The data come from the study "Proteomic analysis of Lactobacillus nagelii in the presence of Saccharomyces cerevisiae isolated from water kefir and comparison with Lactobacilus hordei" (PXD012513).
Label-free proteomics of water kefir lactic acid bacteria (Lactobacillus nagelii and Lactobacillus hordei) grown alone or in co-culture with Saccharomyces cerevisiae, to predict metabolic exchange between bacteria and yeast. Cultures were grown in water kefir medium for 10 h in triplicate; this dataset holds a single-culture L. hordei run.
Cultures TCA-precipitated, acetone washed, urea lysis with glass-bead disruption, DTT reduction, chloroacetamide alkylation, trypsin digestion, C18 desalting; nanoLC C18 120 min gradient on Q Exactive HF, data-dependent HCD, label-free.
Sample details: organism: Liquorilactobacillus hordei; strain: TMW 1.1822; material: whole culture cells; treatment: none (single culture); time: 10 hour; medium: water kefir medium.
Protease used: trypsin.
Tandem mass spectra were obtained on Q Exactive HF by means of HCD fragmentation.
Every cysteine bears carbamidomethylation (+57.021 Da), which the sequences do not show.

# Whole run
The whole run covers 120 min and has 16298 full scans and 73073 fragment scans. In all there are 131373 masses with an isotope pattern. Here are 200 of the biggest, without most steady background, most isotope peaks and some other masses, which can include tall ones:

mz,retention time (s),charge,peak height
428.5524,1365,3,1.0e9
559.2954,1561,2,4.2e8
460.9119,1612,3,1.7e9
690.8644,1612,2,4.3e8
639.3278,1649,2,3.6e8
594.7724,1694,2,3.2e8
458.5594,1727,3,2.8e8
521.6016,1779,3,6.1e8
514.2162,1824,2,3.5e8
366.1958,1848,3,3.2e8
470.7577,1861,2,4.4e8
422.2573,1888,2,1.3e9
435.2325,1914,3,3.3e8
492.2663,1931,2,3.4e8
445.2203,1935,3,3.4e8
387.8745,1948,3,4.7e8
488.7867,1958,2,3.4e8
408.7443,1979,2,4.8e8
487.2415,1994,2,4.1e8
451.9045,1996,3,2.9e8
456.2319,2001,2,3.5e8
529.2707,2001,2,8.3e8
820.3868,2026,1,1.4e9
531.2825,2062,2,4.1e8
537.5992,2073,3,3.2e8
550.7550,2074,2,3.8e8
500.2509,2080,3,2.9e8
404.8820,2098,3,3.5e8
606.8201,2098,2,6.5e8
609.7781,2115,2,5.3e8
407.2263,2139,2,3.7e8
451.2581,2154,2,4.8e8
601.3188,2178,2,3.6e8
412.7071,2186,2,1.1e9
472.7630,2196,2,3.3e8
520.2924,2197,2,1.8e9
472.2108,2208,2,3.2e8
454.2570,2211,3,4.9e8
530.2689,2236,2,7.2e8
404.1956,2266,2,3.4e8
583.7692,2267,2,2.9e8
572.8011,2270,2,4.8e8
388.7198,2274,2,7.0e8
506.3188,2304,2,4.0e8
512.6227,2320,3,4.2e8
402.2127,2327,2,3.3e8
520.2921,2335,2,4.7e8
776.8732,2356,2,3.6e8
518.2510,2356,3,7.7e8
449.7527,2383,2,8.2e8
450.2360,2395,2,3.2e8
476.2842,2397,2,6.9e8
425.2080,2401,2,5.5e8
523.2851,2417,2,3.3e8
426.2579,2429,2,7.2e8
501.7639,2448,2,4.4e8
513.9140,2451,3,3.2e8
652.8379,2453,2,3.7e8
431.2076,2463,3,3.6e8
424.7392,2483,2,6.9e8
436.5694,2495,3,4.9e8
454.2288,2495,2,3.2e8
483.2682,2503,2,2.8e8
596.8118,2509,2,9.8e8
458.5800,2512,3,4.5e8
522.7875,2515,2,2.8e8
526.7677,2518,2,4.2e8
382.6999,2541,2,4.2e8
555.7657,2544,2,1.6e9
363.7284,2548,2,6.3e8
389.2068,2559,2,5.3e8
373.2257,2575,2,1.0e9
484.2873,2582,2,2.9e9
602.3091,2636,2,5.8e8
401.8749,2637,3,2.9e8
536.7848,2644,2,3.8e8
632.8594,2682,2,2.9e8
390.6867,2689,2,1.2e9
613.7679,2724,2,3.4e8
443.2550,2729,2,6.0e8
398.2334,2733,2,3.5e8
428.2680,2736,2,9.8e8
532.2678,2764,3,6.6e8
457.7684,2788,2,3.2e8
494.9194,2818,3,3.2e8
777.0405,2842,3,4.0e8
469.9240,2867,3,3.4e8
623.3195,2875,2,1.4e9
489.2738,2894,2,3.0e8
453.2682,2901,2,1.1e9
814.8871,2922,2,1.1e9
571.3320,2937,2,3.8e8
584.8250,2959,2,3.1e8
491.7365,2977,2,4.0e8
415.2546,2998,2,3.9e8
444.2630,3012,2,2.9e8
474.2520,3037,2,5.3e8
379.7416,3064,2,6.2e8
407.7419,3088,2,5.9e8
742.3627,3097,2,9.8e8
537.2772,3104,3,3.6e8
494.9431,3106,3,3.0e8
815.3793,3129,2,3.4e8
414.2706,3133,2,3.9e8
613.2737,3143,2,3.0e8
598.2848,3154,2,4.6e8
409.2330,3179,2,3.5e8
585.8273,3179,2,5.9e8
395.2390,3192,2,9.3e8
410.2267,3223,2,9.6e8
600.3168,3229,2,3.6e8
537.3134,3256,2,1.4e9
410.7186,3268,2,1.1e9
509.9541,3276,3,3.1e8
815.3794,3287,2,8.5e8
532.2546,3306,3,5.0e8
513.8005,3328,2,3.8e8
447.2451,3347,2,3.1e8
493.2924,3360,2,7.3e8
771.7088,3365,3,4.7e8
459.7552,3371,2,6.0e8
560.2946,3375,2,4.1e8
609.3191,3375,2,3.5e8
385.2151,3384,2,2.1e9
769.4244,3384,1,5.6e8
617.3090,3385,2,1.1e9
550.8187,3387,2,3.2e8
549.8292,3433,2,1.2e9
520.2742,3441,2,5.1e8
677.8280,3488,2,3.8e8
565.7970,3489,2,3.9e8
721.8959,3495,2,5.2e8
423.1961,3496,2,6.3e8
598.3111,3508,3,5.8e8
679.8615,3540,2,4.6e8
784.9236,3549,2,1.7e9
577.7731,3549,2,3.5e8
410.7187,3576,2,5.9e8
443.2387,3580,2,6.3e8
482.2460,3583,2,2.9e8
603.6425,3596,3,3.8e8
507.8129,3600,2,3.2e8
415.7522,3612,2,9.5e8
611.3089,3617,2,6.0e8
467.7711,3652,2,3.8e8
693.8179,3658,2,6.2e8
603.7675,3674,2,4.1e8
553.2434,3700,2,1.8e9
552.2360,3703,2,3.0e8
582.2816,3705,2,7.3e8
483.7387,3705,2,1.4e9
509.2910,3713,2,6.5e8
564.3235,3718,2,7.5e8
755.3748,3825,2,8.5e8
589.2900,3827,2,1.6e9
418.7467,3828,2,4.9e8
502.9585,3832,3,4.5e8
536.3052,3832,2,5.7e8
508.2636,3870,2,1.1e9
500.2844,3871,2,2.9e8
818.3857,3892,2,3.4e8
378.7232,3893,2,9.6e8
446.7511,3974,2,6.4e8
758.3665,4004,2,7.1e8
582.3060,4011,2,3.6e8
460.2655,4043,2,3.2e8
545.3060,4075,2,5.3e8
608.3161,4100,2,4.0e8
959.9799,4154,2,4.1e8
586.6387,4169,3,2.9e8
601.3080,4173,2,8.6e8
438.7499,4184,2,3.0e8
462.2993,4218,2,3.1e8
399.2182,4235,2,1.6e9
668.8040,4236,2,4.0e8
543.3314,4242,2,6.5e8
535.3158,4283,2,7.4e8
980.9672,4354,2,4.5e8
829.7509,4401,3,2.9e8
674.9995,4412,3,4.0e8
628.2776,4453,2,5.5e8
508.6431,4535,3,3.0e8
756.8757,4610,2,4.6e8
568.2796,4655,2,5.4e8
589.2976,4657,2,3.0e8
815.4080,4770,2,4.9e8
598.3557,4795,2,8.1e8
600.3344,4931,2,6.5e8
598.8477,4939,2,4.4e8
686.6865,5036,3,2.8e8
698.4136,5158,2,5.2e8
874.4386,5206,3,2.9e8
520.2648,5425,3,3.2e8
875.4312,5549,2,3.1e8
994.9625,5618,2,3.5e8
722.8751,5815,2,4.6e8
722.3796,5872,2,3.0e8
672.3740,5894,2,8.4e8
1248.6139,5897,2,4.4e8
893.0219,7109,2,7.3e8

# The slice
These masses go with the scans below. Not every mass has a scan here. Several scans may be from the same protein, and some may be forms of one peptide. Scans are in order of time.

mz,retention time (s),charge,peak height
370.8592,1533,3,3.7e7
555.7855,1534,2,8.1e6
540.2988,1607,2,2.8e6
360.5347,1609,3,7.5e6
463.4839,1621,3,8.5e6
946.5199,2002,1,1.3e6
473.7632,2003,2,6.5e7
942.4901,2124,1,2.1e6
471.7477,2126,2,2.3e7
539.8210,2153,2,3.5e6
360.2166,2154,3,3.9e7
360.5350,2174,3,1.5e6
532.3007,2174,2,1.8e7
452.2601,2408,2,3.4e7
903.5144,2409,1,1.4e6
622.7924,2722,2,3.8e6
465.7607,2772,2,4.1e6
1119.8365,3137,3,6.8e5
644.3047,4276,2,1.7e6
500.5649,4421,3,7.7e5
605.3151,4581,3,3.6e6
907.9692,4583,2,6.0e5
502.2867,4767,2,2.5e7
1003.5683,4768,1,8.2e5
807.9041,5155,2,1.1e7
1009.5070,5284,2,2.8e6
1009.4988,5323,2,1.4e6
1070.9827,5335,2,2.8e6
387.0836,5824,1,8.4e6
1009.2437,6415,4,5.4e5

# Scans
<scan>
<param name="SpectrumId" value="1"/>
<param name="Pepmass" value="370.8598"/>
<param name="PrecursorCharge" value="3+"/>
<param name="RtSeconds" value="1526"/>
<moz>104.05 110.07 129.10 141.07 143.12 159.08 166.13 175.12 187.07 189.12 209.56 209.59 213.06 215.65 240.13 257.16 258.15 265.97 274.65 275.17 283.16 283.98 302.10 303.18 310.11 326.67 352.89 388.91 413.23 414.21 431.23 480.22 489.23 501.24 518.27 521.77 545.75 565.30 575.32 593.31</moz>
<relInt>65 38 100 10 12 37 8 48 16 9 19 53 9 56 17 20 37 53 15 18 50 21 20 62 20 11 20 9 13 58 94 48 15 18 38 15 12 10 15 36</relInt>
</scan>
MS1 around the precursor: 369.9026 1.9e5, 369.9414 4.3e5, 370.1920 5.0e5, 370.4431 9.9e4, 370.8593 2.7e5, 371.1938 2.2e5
Putative IDs:
1. GIHGDLSQQR (99%)
From: DEAD-box ATP-dependent RNA helicase CshA (cshA, A0A3S6QMX9, Liquorilactobacillus hordei)
Ion assignments:
Imm-H: 110.07
a2: 143.12
y1: 175.12
y2: 303.18
internal HGD: 310.11
y3-H2O: 413.23
y3-NH3: 414.21
y3: 431.23
b5: 480.22
y4-NH3: 501.24
y4: 518.27
b6: 593.31

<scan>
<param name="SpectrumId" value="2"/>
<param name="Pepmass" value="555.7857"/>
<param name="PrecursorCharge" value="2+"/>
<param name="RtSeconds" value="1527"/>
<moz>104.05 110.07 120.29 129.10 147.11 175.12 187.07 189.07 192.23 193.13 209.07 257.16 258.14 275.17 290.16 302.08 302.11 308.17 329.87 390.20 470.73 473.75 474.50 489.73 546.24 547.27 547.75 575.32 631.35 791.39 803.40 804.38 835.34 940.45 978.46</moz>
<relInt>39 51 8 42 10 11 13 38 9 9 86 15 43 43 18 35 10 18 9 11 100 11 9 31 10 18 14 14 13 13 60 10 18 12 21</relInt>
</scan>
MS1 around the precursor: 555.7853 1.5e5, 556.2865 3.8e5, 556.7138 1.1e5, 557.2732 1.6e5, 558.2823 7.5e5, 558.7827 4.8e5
Putative IDs:
1. GIHGDLSQQR (90%)
From: DEAD-box ATP-dependent RNA helicase CshA (cshA, A0A3S6QMX9, Liquorilactobacillus hordei)
Ion assignments:
Imm-H: 110.07
y1: 175.12
b3-H2O: 290.16
b3: 308.17
y8++: 470.73
p-NH3++: 547.27
y5: 631.35
y7: 803.40
y8: 940.45

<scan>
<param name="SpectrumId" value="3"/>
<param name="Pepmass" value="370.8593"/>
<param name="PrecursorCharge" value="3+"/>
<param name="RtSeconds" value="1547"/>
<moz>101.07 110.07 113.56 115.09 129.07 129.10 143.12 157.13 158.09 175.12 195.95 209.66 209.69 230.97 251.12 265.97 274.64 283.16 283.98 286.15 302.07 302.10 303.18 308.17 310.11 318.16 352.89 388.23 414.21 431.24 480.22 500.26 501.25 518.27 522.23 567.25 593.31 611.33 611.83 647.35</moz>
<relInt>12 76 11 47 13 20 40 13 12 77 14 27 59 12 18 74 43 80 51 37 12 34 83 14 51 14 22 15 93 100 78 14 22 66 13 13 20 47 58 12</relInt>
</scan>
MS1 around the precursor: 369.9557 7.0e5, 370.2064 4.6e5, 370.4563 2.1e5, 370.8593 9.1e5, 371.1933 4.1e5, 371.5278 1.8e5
Same precursor as scan 1 and at about the same time. Shared peaks include scan 1's b5, b6, y1, y2, y3 and y4.
Putative IDs:
1. GIHGDLSQQR (99%)
From: DEAD-box ATP-dependent RNA helicase CshA (cshA, A0A3S6QMX9, Liquorilactobacillus hordei)
Ion assignments:
Imm-Q: 101.07
Imm-H: 110.07
a2: 143.12
y1-NH3: 158.09
y1: 175.12
y4-NH3++: 251.12
y2-NH3: 286.15
y2: 303.18
b3: 308.17
internal HGD: 310.11
y3-NH3: 414.21
y3: 431.24
b5: 480.22
y4-H2O: 500.26
y4-NH3: 501.25
y4: 518.27
b6: 593.31

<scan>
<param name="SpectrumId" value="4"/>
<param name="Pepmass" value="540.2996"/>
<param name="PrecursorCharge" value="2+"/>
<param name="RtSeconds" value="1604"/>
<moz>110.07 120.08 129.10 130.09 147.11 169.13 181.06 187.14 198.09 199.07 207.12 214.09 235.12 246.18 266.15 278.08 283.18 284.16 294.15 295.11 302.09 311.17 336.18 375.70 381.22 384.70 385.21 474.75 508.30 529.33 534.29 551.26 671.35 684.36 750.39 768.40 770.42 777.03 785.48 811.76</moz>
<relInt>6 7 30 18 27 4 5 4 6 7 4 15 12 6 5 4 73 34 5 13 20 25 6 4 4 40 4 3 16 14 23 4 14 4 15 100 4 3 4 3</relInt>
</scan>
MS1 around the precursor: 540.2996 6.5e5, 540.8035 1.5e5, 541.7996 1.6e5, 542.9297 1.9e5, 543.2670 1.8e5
Putative IDs:
1. FM(ox)QKPSVVK (99%)
From: DEAD-box ATP-dependent RNA helicase CshA (cshA, A0A3S6QMX9, Liquorilactobacillus hordei)
Ion assignments:
Imm-F: 120.08
y1-H2O: 129.10
y1-NH3: 130.09
y1: 147.11
y2: 246.18
b2: 295.11
p-CH4SO++: 508.30
y5: 529.33
b4: 551.26
b6-CH4SO: 671.35
b7-CH4SO: 770.42
y7: 785.48

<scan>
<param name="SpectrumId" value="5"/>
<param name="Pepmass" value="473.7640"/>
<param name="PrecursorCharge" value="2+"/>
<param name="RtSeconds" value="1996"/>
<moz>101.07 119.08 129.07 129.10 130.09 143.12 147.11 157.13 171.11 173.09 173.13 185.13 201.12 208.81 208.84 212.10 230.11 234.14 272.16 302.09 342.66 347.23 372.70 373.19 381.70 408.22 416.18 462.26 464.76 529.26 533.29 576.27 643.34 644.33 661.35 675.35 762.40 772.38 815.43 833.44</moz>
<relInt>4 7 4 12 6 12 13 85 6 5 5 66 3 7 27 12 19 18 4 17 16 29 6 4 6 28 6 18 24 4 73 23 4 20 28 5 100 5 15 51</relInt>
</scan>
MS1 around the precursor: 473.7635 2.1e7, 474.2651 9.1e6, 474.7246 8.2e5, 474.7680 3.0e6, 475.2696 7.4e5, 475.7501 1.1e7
Putative IDs:
1. LATQADLSK (99%)
From: GNAT family N-acetyltransferase (BSQ49_11085, A0A3S6QRD9, Liquorilactobacillus hordei)
Ion assignments:
Imm-Q: 101.07
y1-H2O: 129.10
y1-NH3: 130.09
y1: 147.11
a2: 157.13
internal AT: 173.09
internal LS-CO: 173.13
b2: 185.13
internal LS: 201.12
internal TQ-H2O: 212.10
internal TQ: 230.11
y2: 234.14
y3: 347.23
y7-H2O++: 372.70
y7-NH3++: 373.19
y7++: 381.70
y8-H2O++: 408.22
internal TQAD: 416.18
y4: 462.26
p-H2O++: 464.76
y5: 533.29
y6-H2O: 643.34
y6: 661.35
y7: 762.40
y8-H2O: 815.43
y8: 833.44

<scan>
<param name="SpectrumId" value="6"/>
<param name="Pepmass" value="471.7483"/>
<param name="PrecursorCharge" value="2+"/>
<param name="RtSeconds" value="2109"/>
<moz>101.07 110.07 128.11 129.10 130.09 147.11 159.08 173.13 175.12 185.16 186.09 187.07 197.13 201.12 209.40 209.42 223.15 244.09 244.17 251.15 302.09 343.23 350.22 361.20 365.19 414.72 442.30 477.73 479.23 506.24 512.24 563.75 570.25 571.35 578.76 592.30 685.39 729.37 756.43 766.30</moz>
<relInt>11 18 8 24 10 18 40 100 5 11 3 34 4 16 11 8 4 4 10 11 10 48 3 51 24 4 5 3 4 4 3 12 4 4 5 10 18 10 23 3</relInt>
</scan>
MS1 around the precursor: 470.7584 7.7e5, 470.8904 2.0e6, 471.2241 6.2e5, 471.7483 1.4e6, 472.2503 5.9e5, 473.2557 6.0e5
Putative IDs:
1. DAANEVPVK (99%)
From: DEAD-box ATP-dependent RNA helicase CshA (cshA, A0A3S6QMX9, Liquorilactobacillus hordei)
Ion assignments:
y1-H2O: 129.10
y1-NH3: 130.09
y1: 147.11
a2: 159.08
b2: 187.07
y3: 343.23
y4: 442.30
y5: 571.35
y6: 685.39
y7: 756.43

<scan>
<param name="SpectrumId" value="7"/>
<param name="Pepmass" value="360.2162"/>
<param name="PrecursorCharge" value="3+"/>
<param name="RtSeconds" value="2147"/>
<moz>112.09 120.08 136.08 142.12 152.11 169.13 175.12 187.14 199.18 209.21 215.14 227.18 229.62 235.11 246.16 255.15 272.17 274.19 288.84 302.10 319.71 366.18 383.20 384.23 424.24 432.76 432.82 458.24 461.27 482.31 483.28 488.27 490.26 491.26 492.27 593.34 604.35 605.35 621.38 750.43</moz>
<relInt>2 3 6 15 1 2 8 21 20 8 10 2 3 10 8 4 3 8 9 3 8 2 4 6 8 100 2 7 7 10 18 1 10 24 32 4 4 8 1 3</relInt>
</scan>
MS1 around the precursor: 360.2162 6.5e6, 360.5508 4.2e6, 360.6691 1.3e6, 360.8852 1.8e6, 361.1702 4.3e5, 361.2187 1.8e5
Putative IDs:
1. ITPERPLPR (99%)
From: DEAD-box ATP-dependent RNA helicase CshA (cshA, A0A3S6QMX9, Liquorilactobacillus hordei)
Ion assignments:
Imm-R-NH3: 112.09
y1: 175.12
a2: 187.14
b2: 215.14
y2-NH3: 255.15
y2: 272.17
y7+++: 288.84
y5++: 319.71
internal PER: 383.20
y6++: 384.23
y7-NH3++: 424.24
y7++: 432.76
y4: 482.31
y8++: 483.28
internal PERPL: 593.34
y5-NH3: 621.38
y6-NH3: 750.43

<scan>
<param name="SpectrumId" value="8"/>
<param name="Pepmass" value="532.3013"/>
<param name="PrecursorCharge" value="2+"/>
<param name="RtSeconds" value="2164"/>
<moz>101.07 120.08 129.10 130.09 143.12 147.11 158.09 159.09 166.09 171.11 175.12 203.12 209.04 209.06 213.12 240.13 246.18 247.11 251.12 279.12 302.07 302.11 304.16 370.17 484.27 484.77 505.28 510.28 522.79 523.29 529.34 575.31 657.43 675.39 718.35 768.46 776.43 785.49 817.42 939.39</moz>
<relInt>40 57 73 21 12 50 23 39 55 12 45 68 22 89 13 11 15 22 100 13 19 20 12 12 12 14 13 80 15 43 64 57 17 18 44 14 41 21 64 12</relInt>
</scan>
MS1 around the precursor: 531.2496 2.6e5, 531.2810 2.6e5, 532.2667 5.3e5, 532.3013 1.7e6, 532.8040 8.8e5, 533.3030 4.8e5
Compared with scan 4, the neutral mass is about 16.00 Da lighter. Shared peaks include that scan's y1, y2, y5 and y7. Shifted by that mass: that scan's b2 to 279.12.
Putative IDs:
1. FMQKPSVVK (99%)
From: DEAD-box ATP-dependent RNA helicase CshA (cshA, A0A3S6QMX9, Liquorilactobacillus hordei)
Ion assignments:
Imm-Q: 101.07
Imm-F: 120.08
y1-H2O: 129.10
y1-NH3: 130.09
y1: 147.11
y2: 246.18
a2: 251.12
b2: 279.12
y5: 529.34
y6: 657.43
y7-NH3: 768.46
y7: 785.49

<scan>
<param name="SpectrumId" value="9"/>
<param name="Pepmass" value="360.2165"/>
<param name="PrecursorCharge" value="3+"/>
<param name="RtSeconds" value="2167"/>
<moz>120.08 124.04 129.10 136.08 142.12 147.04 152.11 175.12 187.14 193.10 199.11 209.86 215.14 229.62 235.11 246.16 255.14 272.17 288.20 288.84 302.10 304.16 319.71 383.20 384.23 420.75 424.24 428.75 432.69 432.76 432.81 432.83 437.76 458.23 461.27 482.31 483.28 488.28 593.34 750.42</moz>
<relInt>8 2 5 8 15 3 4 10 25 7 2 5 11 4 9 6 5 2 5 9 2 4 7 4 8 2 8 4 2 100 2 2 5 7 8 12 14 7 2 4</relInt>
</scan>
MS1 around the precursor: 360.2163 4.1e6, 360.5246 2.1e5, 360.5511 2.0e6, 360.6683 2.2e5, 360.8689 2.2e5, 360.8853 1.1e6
The same precursor as scan 7 and at about the same time. Shared peaks include scan 7's y1, y2, y4, y5++, y6++, y7++, y7+++ and y8++.
Putative IDs:
1. ITPERPLPR (99%)
From: DEAD-box ATP-dependent RNA helicase CshA (cshA, A0A3S6QMX9, Liquorilactobacillus hordei)
Ion assignments:
y1: 175.12
a2: 187.14
internal TP: 199.11
b2: 215.14
y2-NH3: 255.14
y2: 272.17
y7+++: 288.84
y5++: 319.71
internal PER: 383.20
y6++: 384.23
y7-NH3++: 424.24
y7++: 432.76
y4: 482.31
y8++: 483.28
internal PERPL: 593.34
y6-NH3: 750.42

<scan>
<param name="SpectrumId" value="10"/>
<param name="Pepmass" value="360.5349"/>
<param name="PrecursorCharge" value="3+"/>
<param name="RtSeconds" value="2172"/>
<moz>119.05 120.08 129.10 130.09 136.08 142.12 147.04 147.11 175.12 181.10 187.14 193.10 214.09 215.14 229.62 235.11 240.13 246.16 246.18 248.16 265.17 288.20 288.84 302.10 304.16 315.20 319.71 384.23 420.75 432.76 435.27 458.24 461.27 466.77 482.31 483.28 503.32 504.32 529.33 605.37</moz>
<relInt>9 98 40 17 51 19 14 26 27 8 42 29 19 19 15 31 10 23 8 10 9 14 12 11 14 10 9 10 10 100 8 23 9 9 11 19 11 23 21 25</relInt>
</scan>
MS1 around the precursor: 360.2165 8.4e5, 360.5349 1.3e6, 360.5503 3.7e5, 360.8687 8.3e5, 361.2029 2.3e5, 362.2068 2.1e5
Same neutral mass as scan 4, in a different charge state, but 9 min later. Recurring here: that scan's y1, y2 and y5.
Putative IDs:
1. FM(ox)QKPSVVK (99%)
From: DEAD-box ATP-dependent RNA helicase CshA (cshA, A0A3S6QMX9, Liquorilactobacillus hordei)
Ion assignments:
Imm-F: 120.08
y1-H2O: 129.10
y1-NH3: 130.09
y1: 147.11
y2: 246.18
y5++: 265.17
y8++: 466.77
y5: 529.33

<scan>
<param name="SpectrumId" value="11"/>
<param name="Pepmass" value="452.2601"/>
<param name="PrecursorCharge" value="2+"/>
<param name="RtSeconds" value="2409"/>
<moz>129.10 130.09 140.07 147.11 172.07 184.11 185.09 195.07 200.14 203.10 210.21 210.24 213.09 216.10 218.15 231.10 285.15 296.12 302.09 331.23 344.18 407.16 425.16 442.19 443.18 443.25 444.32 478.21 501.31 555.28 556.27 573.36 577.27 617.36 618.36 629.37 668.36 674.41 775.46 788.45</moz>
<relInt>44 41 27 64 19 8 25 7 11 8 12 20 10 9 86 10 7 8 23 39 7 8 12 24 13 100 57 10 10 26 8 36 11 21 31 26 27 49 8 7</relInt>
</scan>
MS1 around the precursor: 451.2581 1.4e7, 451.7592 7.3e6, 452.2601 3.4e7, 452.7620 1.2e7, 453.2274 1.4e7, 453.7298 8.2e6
Putative IDs:
1. QTTELLAK (99%)
From: DEAD-box ATP-dependent RNA helicase CshA (cshA, A0A3S6QMX9, Liquorilactobacillus hordei)
Ion assignments:
y1-H2O: 129.10
y1-NH3: 130.09
y1: 147.11
internal TT-H2O: 185.09
y2-H2O: 200.14
internal TT: 203.10
b2-NH3: 213.09
y2: 218.15
internal TE: 231.10
y3: 331.23
internal TEL: 344.18
b4-H2O: 442.19
b4-NH3: 443.18
p-H2O++: 443.25
y4: 444.32
b5-H2O: 555.28
y5: 573.36
b6-H2O: 668.36
y6: 674.41
y7: 775.46

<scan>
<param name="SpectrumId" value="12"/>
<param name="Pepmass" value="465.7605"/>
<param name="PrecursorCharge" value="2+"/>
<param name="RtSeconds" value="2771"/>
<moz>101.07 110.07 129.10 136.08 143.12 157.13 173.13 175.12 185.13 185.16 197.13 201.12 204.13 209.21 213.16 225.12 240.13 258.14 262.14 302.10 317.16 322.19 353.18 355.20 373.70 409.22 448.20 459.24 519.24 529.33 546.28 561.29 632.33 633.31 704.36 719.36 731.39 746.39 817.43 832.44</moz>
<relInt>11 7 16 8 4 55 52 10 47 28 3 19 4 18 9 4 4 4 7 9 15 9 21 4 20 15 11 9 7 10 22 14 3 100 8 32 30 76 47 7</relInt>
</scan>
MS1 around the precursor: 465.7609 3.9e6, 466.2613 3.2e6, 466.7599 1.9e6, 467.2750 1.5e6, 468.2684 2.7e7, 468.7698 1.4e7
Putative IDs:
1. IAISSHFR (99%)
From: GNAT family N-acetyltransferase (BSQ49_11085, A0A3S6QRD9, Liquorilactobacillus hordei)
Ion assignments:
Imm-H: 110.07
a2: 157.13
internal IS-CO: 173.13
y1: 175.12
b2: 185.13
internal IS: 201.12
y5++: 317.16
y2: 322.19
y6++: 373.70
y7++: 409.22
y3: 459.24
y4: 546.28
y5: 633.31
y6: 746.39
y7: 817.43
Looks chimeric with: VLSIAEDGK (2+), giving y2 204.13, b2 213.16, y4 448.20, y5 519.24, y6 632.33, y7 719.36, y8 832.44

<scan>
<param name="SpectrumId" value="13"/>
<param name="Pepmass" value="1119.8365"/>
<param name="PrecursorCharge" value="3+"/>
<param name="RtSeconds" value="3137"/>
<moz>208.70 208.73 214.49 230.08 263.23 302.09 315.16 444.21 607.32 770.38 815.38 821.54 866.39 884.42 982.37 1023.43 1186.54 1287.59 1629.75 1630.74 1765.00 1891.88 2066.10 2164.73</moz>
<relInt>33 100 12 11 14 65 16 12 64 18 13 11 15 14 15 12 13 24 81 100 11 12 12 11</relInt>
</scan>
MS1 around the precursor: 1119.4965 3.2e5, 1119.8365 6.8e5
Putative IDs: none found

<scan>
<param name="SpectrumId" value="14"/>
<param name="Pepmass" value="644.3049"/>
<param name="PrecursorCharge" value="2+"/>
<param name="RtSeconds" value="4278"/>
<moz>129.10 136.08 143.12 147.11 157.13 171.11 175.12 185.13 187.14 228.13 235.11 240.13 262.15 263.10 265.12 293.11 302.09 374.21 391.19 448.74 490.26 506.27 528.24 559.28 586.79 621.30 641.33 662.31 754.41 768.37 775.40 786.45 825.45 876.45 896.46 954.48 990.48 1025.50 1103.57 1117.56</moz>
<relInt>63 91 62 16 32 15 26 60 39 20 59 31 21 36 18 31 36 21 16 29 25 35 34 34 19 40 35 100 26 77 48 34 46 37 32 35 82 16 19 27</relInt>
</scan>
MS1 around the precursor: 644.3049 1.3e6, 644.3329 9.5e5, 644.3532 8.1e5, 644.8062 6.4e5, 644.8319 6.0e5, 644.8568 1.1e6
Putative IDs:
1. DFEKFDVMTR (99%)
From: DEAD-box ATP-dependent RNA helicase CshA (cshA, A0A3S6QMX9, Liquorilactobacillus hordei)
Ion assignments:
y1: 175.12
a2: 235.11
b2: 263.10
y7++: 448.74
internal KFDV: 490.26
y4: 506.27
y9++: 586.79
y5: 621.30
y6: 768.37
y7: 896.46
y8: 1025.50
Looks chimeric with: GIYEAILHEDK (2+), giving y1 147.11, b2 171.11, y4 528.24, y5 641.33, y6 754.41, y7 825.45, y8 954.48, y9 1117.56

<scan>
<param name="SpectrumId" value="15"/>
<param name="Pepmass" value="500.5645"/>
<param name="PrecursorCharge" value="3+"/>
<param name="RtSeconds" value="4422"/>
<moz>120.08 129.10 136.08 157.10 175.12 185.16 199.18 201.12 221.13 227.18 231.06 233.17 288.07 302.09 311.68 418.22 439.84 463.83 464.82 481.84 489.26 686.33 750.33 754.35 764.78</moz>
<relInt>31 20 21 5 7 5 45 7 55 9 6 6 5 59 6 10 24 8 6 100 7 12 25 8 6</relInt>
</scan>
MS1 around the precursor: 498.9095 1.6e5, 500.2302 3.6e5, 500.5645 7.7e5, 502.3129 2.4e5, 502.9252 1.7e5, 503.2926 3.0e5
Putative IDs: no reliable match

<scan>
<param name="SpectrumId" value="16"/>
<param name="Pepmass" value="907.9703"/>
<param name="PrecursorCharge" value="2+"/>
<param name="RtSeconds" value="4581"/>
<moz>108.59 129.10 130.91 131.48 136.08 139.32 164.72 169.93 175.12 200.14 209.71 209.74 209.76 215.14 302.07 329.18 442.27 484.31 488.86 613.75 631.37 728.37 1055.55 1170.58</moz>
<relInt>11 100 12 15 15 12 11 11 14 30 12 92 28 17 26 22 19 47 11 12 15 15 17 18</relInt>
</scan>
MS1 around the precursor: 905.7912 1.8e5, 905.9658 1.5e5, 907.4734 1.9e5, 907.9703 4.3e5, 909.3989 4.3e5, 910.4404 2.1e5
Putative IDs:
1. AKELTTDLVDQYYVR with an M+1 precursor (99%)
From: DEAD-box ATP-dependent RNA helicase CshA (cshA, A0A3S6QMX9, Liquorilactobacillus hordei)
Ion assignments:
Imm-Y: 136.08
y1: 175.12
b2: 200.14
b3: 329.18
b4: 442.27
y5: 728.37
y8: 1055.55
y9: 1170.58

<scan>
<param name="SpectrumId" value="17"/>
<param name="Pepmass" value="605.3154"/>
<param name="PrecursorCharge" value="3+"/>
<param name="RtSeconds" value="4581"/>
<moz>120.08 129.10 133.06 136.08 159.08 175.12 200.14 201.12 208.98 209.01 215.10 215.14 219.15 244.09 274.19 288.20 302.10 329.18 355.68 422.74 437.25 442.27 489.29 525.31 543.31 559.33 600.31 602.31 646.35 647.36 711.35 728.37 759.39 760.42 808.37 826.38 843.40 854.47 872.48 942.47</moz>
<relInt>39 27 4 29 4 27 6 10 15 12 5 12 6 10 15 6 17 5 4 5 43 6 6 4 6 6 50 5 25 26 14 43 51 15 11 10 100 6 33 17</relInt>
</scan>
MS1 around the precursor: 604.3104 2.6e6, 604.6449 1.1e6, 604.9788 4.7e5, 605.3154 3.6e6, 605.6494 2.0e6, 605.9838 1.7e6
Putative IDs:
1. AKELTTDLVDQYYVR (99%)
From: DEAD-box ATP-dependent RNA helicase CshA (cshA, A0A3S6QMX9, Liquorilactobacillus hordei)
Ion assignments:
Imm-Y: 136.08
y1: 175.12
b2: 200.14
internal VD: 215.10
internal LT: 215.14
internal DQ: 244.09
y2: 274.19
b3: 329.18
y3: 437.25
b4: 442.27
b5-H2O: 525.31
b5: 543.31
y4: 600.31
y5-NH3: 711.35
y5: 728.37
b7: 759.39
y6-NH3: 826.38
y6: 843.40
b8-H2O: 854.47
b8: 872.48
y7: 942.47

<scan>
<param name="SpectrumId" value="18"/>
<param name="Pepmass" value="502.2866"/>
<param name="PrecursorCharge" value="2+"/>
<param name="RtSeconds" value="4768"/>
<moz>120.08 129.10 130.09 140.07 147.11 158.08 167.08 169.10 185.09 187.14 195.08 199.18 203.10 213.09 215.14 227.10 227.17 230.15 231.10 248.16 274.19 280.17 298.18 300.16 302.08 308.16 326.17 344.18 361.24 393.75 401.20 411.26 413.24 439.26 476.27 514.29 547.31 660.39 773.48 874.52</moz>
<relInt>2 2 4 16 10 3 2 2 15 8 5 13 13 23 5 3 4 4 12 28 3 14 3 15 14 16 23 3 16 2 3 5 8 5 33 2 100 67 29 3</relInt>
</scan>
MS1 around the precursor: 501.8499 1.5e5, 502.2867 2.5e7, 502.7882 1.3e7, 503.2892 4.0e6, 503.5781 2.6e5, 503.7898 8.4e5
Putative IDs:
1. ETLLADITK (99%)
From: GNAT family N-acetyltransferase (BSQ49_11085, A0A3S6QRD9, Liquorilactobacillus hordei)
Ion assignments:
y1-H2O: 129.10
y1-NH3: 130.09
y1: 147.11
internal TL-CO: 187.14
internal LL-CO: 199.18
a2: 203.10
b2-H2O: 213.09
internal TL: 215.14
internal LL: 227.17
y2-H2O: 230.15
b2: 231.10
y2: 248.16
internal LAD: 300.16
b3-H2O: 326.17
b3: 344.18
y3: 361.24
internal ADIT: 401.20
internal LLAD: 413.24
b4-H2O: 439.26
y4: 476.27
y5: 547.31
y6: 660.39
y7: 773.48
y8: 874.52

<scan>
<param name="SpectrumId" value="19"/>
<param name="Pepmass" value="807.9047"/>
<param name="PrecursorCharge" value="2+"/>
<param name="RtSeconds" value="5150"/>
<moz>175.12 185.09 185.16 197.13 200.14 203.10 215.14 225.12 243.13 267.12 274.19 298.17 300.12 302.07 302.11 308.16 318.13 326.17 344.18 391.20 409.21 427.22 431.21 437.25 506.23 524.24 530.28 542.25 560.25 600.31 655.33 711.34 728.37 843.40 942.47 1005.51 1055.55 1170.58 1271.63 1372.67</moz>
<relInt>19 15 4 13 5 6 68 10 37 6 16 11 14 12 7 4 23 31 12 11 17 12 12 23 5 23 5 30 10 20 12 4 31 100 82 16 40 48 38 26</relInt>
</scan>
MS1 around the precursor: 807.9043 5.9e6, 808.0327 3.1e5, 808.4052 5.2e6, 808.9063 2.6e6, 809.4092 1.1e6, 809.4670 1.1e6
Relative to scan 17, the neutral mass is about 199.13 Da lighter. Recurring here: scan 17's y1, y2, y3, y4, y5, y6 and y7. Shifted by that mass: that scan's b4 to 243.13 (b2 here), b5 to 344.18 (b3 here), b7 to 560.25 (b5 here).
Putative IDs:
1. ELTTDLVDQYYVR (99%)
From: DEAD-box ATP-dependent RNA helicase CshA (cshA, A0A3S6QMX9, Liquorilactobacillus hordei)
Ion assignments:
y1: 175.12
internal TT-H2O: 185.09
internal TT: 203.10
a2: 215.14
b2-H2O: 225.12
b2: 243.13
y2: 274.19
internal TTD-H2O: 300.12
internal TTD: 318.13
b3-H2O: 326.17
b3: 344.18
b4-H2O: 427.22
internal LTTD: 431.21
y3: 437.25
internal VDQY: 506.23
b5-H2O: 542.25
b5: 560.25
y4: 600.31
b6-H2O: 655.33
y5-NH3: 711.34
y5: 728.37
y6: 843.40
y7: 942.47
y8: 1055.55
y9: 1170.58
y10: 1271.63
y11: 1372.67

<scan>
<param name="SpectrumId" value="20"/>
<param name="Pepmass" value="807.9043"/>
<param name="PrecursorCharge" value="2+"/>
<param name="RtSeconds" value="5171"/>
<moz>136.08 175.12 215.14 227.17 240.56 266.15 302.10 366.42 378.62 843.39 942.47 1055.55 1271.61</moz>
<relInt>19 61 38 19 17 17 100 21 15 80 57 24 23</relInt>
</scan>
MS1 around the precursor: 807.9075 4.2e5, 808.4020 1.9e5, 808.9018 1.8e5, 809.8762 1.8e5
Same precursor as scan 19 and at about the same time. The peaks in common include that scan's y1, y6, y7, y8 and y10.
Putative IDs:
1. ELTTDLVDQYYVR (90%)
From: DEAD-box ATP-dependent RNA helicase CshA (cshA, A0A3S6QMX9, Liquorilactobacillus hordei)
Ion assignments:
Imm-Y: 136.08
y1: 175.12
a2: 215.14
y6: 843.39
y7: 942.47
y8: 1055.55
y10: 1271.61

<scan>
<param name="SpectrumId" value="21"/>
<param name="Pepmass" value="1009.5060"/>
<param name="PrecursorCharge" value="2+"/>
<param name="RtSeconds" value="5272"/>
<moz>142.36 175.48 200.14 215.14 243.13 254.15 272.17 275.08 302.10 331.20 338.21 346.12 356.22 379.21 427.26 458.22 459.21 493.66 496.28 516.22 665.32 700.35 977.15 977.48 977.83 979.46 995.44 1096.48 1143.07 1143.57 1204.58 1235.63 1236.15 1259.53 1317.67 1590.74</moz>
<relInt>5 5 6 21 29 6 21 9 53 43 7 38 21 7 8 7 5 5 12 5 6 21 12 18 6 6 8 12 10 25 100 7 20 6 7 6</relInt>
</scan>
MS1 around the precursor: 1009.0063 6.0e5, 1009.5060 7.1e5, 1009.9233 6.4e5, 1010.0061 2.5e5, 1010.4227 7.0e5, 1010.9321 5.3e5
Putative IDs:
1. ELLASADIPQWQNGYPSK with an M+1 precursor (90%)
From: GNAT family N-acetyltransferase (BSQ49_11085, A0A3S6QRD9, Liquorilactobacillus hordei)
Ion assignments:
a2: 215.14
b2: 243.13
y3: 331.20
b3-H2O: 338.21
b3: 356.22
b4: 427.26
b5-H2O: 496.28
y6: 665.32
b7: 700.35
y8: 979.46
y10: 1204.58
y11: 1317.67
y14: 1590.74

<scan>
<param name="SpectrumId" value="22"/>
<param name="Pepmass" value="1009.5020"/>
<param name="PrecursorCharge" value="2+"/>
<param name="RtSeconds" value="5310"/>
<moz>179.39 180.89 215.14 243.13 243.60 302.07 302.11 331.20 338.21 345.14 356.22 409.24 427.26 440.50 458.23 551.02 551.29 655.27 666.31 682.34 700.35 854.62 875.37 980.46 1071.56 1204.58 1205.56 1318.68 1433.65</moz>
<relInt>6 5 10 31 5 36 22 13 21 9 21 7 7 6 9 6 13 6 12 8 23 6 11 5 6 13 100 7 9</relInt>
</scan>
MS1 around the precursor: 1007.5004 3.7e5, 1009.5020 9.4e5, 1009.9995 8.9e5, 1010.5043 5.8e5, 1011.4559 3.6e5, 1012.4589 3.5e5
Putative IDs:
1. ELLASADIPQWQN(deam)GYPSK (99%)
From: GNAT family N-acetyltransferase (BSQ49_11085, A0A3S6QRD9, Liquorilactobacillus hordei)
Ion assignments:
a2: 215.14
b2: 243.13
y3: 331.20
b3-H2O: 338.21
internal ASAD: 345.14
b3: 356.22
b4-H2O: 409.24
b4: 427.26
y5: 551.29
y6: 666.31
b7-H2O: 682.34
b7: 700.35
y8: 980.46
y10: 1205.56
y12: 1433.65

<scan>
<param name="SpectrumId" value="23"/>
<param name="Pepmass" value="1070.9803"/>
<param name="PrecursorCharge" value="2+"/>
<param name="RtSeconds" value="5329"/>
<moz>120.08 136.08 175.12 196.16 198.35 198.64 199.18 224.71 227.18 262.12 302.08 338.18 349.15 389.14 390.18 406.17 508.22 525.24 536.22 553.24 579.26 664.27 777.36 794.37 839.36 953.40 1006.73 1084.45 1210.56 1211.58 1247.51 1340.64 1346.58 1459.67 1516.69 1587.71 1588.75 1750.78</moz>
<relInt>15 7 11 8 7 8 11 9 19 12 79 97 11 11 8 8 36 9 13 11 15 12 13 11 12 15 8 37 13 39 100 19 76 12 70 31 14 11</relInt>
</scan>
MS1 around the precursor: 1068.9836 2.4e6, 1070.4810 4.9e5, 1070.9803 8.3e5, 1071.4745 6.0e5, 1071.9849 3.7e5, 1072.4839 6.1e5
Putative IDs:
1. AGFNYAGIVYMNNNSADYR with an M+1 precursor (99%)
From: GNAT family N-acetyltransferase (BSQ49_11085, A0A3S6QRD9, Liquorilactobacillus hordei)
Ion assignments:
Imm-F: 120.08
Imm-Y: 136.08
y1: 175.12
internal FN: 262.12
y2: 338.18
internal NYA: 349.15
b4: 390.18
internal NYAG: 406.17
internal VYMN: 508.22
b5-NH3: 536.22
b5: 553.24
b7-NH3: 664.27
b8-NH3: 777.36
b8: 794.37
y7: 839.36
y8: 953.40
y9: 1084.45
y10: 1247.51
y11: 1346.58
y12: 1459.67
y13: 1516.69
y14: 1587.71
y15: 1750.78

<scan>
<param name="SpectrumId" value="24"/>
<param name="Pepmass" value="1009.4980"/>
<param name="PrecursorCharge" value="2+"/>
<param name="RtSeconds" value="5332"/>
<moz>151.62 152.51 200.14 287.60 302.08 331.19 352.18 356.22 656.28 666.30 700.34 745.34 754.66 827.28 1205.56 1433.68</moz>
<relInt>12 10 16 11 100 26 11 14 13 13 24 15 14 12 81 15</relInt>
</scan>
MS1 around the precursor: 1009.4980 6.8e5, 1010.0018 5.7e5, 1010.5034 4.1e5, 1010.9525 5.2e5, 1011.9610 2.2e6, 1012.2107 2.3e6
Same precursor as scan 22 and at about the same time. The peaks in common include that scan's b3, b7, y3, y6, y10 and y12.
Putative IDs:
1. ELLASADIPQWQN(deam)GYPSK (85%)
From: GNAT family N-acetyltransferase (BSQ49_11085, A0A3S6QRD9, Liquorilactobacillus hordei)
Ion assignments:
y3: 331.19
b3: 356.22
y6: 666.30
b7: 700.34
y10: 1205.56
y12: 1433.68

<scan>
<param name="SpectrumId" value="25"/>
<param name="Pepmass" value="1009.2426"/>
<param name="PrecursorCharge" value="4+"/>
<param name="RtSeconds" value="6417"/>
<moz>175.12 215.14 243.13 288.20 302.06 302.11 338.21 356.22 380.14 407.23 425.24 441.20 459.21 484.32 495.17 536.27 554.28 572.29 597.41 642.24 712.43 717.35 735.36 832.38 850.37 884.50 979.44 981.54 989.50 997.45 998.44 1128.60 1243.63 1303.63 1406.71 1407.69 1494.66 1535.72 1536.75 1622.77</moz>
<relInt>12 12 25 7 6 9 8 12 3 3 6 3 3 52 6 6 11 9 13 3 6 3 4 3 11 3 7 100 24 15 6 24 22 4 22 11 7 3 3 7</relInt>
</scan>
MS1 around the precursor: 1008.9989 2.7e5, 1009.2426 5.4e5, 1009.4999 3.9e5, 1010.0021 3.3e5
Putative IDs: no reliable match

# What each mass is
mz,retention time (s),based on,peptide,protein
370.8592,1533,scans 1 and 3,GIHGDLSQQR,cshA
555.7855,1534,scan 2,GIHGDLSQQR,cshA
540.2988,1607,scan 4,FM(ox)QKPSVVK,cshA
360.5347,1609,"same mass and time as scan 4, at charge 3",FM(ox)QKPSVVK,cshA
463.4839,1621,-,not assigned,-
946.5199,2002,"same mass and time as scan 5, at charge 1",LATQADLSK,GNAT family N-acetyltransferase (A0A3S6QRD9)
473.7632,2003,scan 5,LATQADLSK,GNAT family N-acetyltransferase (A0A3S6QRD9)
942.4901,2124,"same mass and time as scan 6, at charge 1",DAANEVPVK,cshA
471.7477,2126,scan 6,DAANEVPVK,cshA
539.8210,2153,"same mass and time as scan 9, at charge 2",ITPERPLPR,cshA
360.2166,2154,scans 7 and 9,ITPERPLPR,cshA
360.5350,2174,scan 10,FM(ox)QKPSVVK,cshA
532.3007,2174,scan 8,FMQKPSVVK,cshA
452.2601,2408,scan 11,QTTELLAK,cshA
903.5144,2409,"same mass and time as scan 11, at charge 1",QTTELLAK,cshA
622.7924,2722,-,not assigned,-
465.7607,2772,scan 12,IAISSHFR,GNAT family N-acetyltransferase (A0A3S6QRD9)
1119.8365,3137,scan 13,not assigned,-
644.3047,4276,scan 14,DFEKFDVMTR,cshA
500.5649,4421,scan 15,not assigned,-
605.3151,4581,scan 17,AKELTTDLVDQYYVR,cshA
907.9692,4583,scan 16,AKELTTDLVDQYYVR with an M+1 precursor,cshA
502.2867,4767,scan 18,ETLLADITK,GNAT family N-acetyltransferase (A0A3S6QRD9)
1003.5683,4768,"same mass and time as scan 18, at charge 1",ETLLADITK,GNAT family N-acetyltransferase (A0A3S6QRD9)
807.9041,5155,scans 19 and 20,ELTTDLVDQYYVR,cshA
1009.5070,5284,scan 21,ELLASADIPQWQNGYPSK with an M+1 precursor,GNAT family N-acetyltransferase (A0A3S6QRD9)
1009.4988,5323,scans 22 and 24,ELLASADIPQWQN(deam)GYPSK,GNAT family N-acetyltransferase (A0A3S6QRD9)
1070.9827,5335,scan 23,AGFNYAGIVYMNNNSADYR with an M+1 precursor,GNAT family N-acetyltransferase (A0A3S6QRD9)
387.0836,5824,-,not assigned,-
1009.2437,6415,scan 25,not assigned,-

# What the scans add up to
- Scans 1, 2, 3, 4, 6, 7, 8, 9, 10, 11, 14, 16, 17, 19 and 20: 8 peptides of DEAD-box ATP-dependent RNA helicase CshA (cshA, A0A3S6QMX9, Liquorilactobacillus hordei). These scans cover residues 195-203, 206-220, 223-232, 268-277, 400-407 and 424-441 of its 505 residues.
- Scans 5, 12, 18, 21, 22, 23 and 24: 5 peptides of GNAT family N-acetyltransferase (BSQ49_11085, A0A3S6QRD9, Liquorilactobacillus hordei). These scans cover residues 8-16, 26-52, 100-107 and 149-167 of its 175 residues.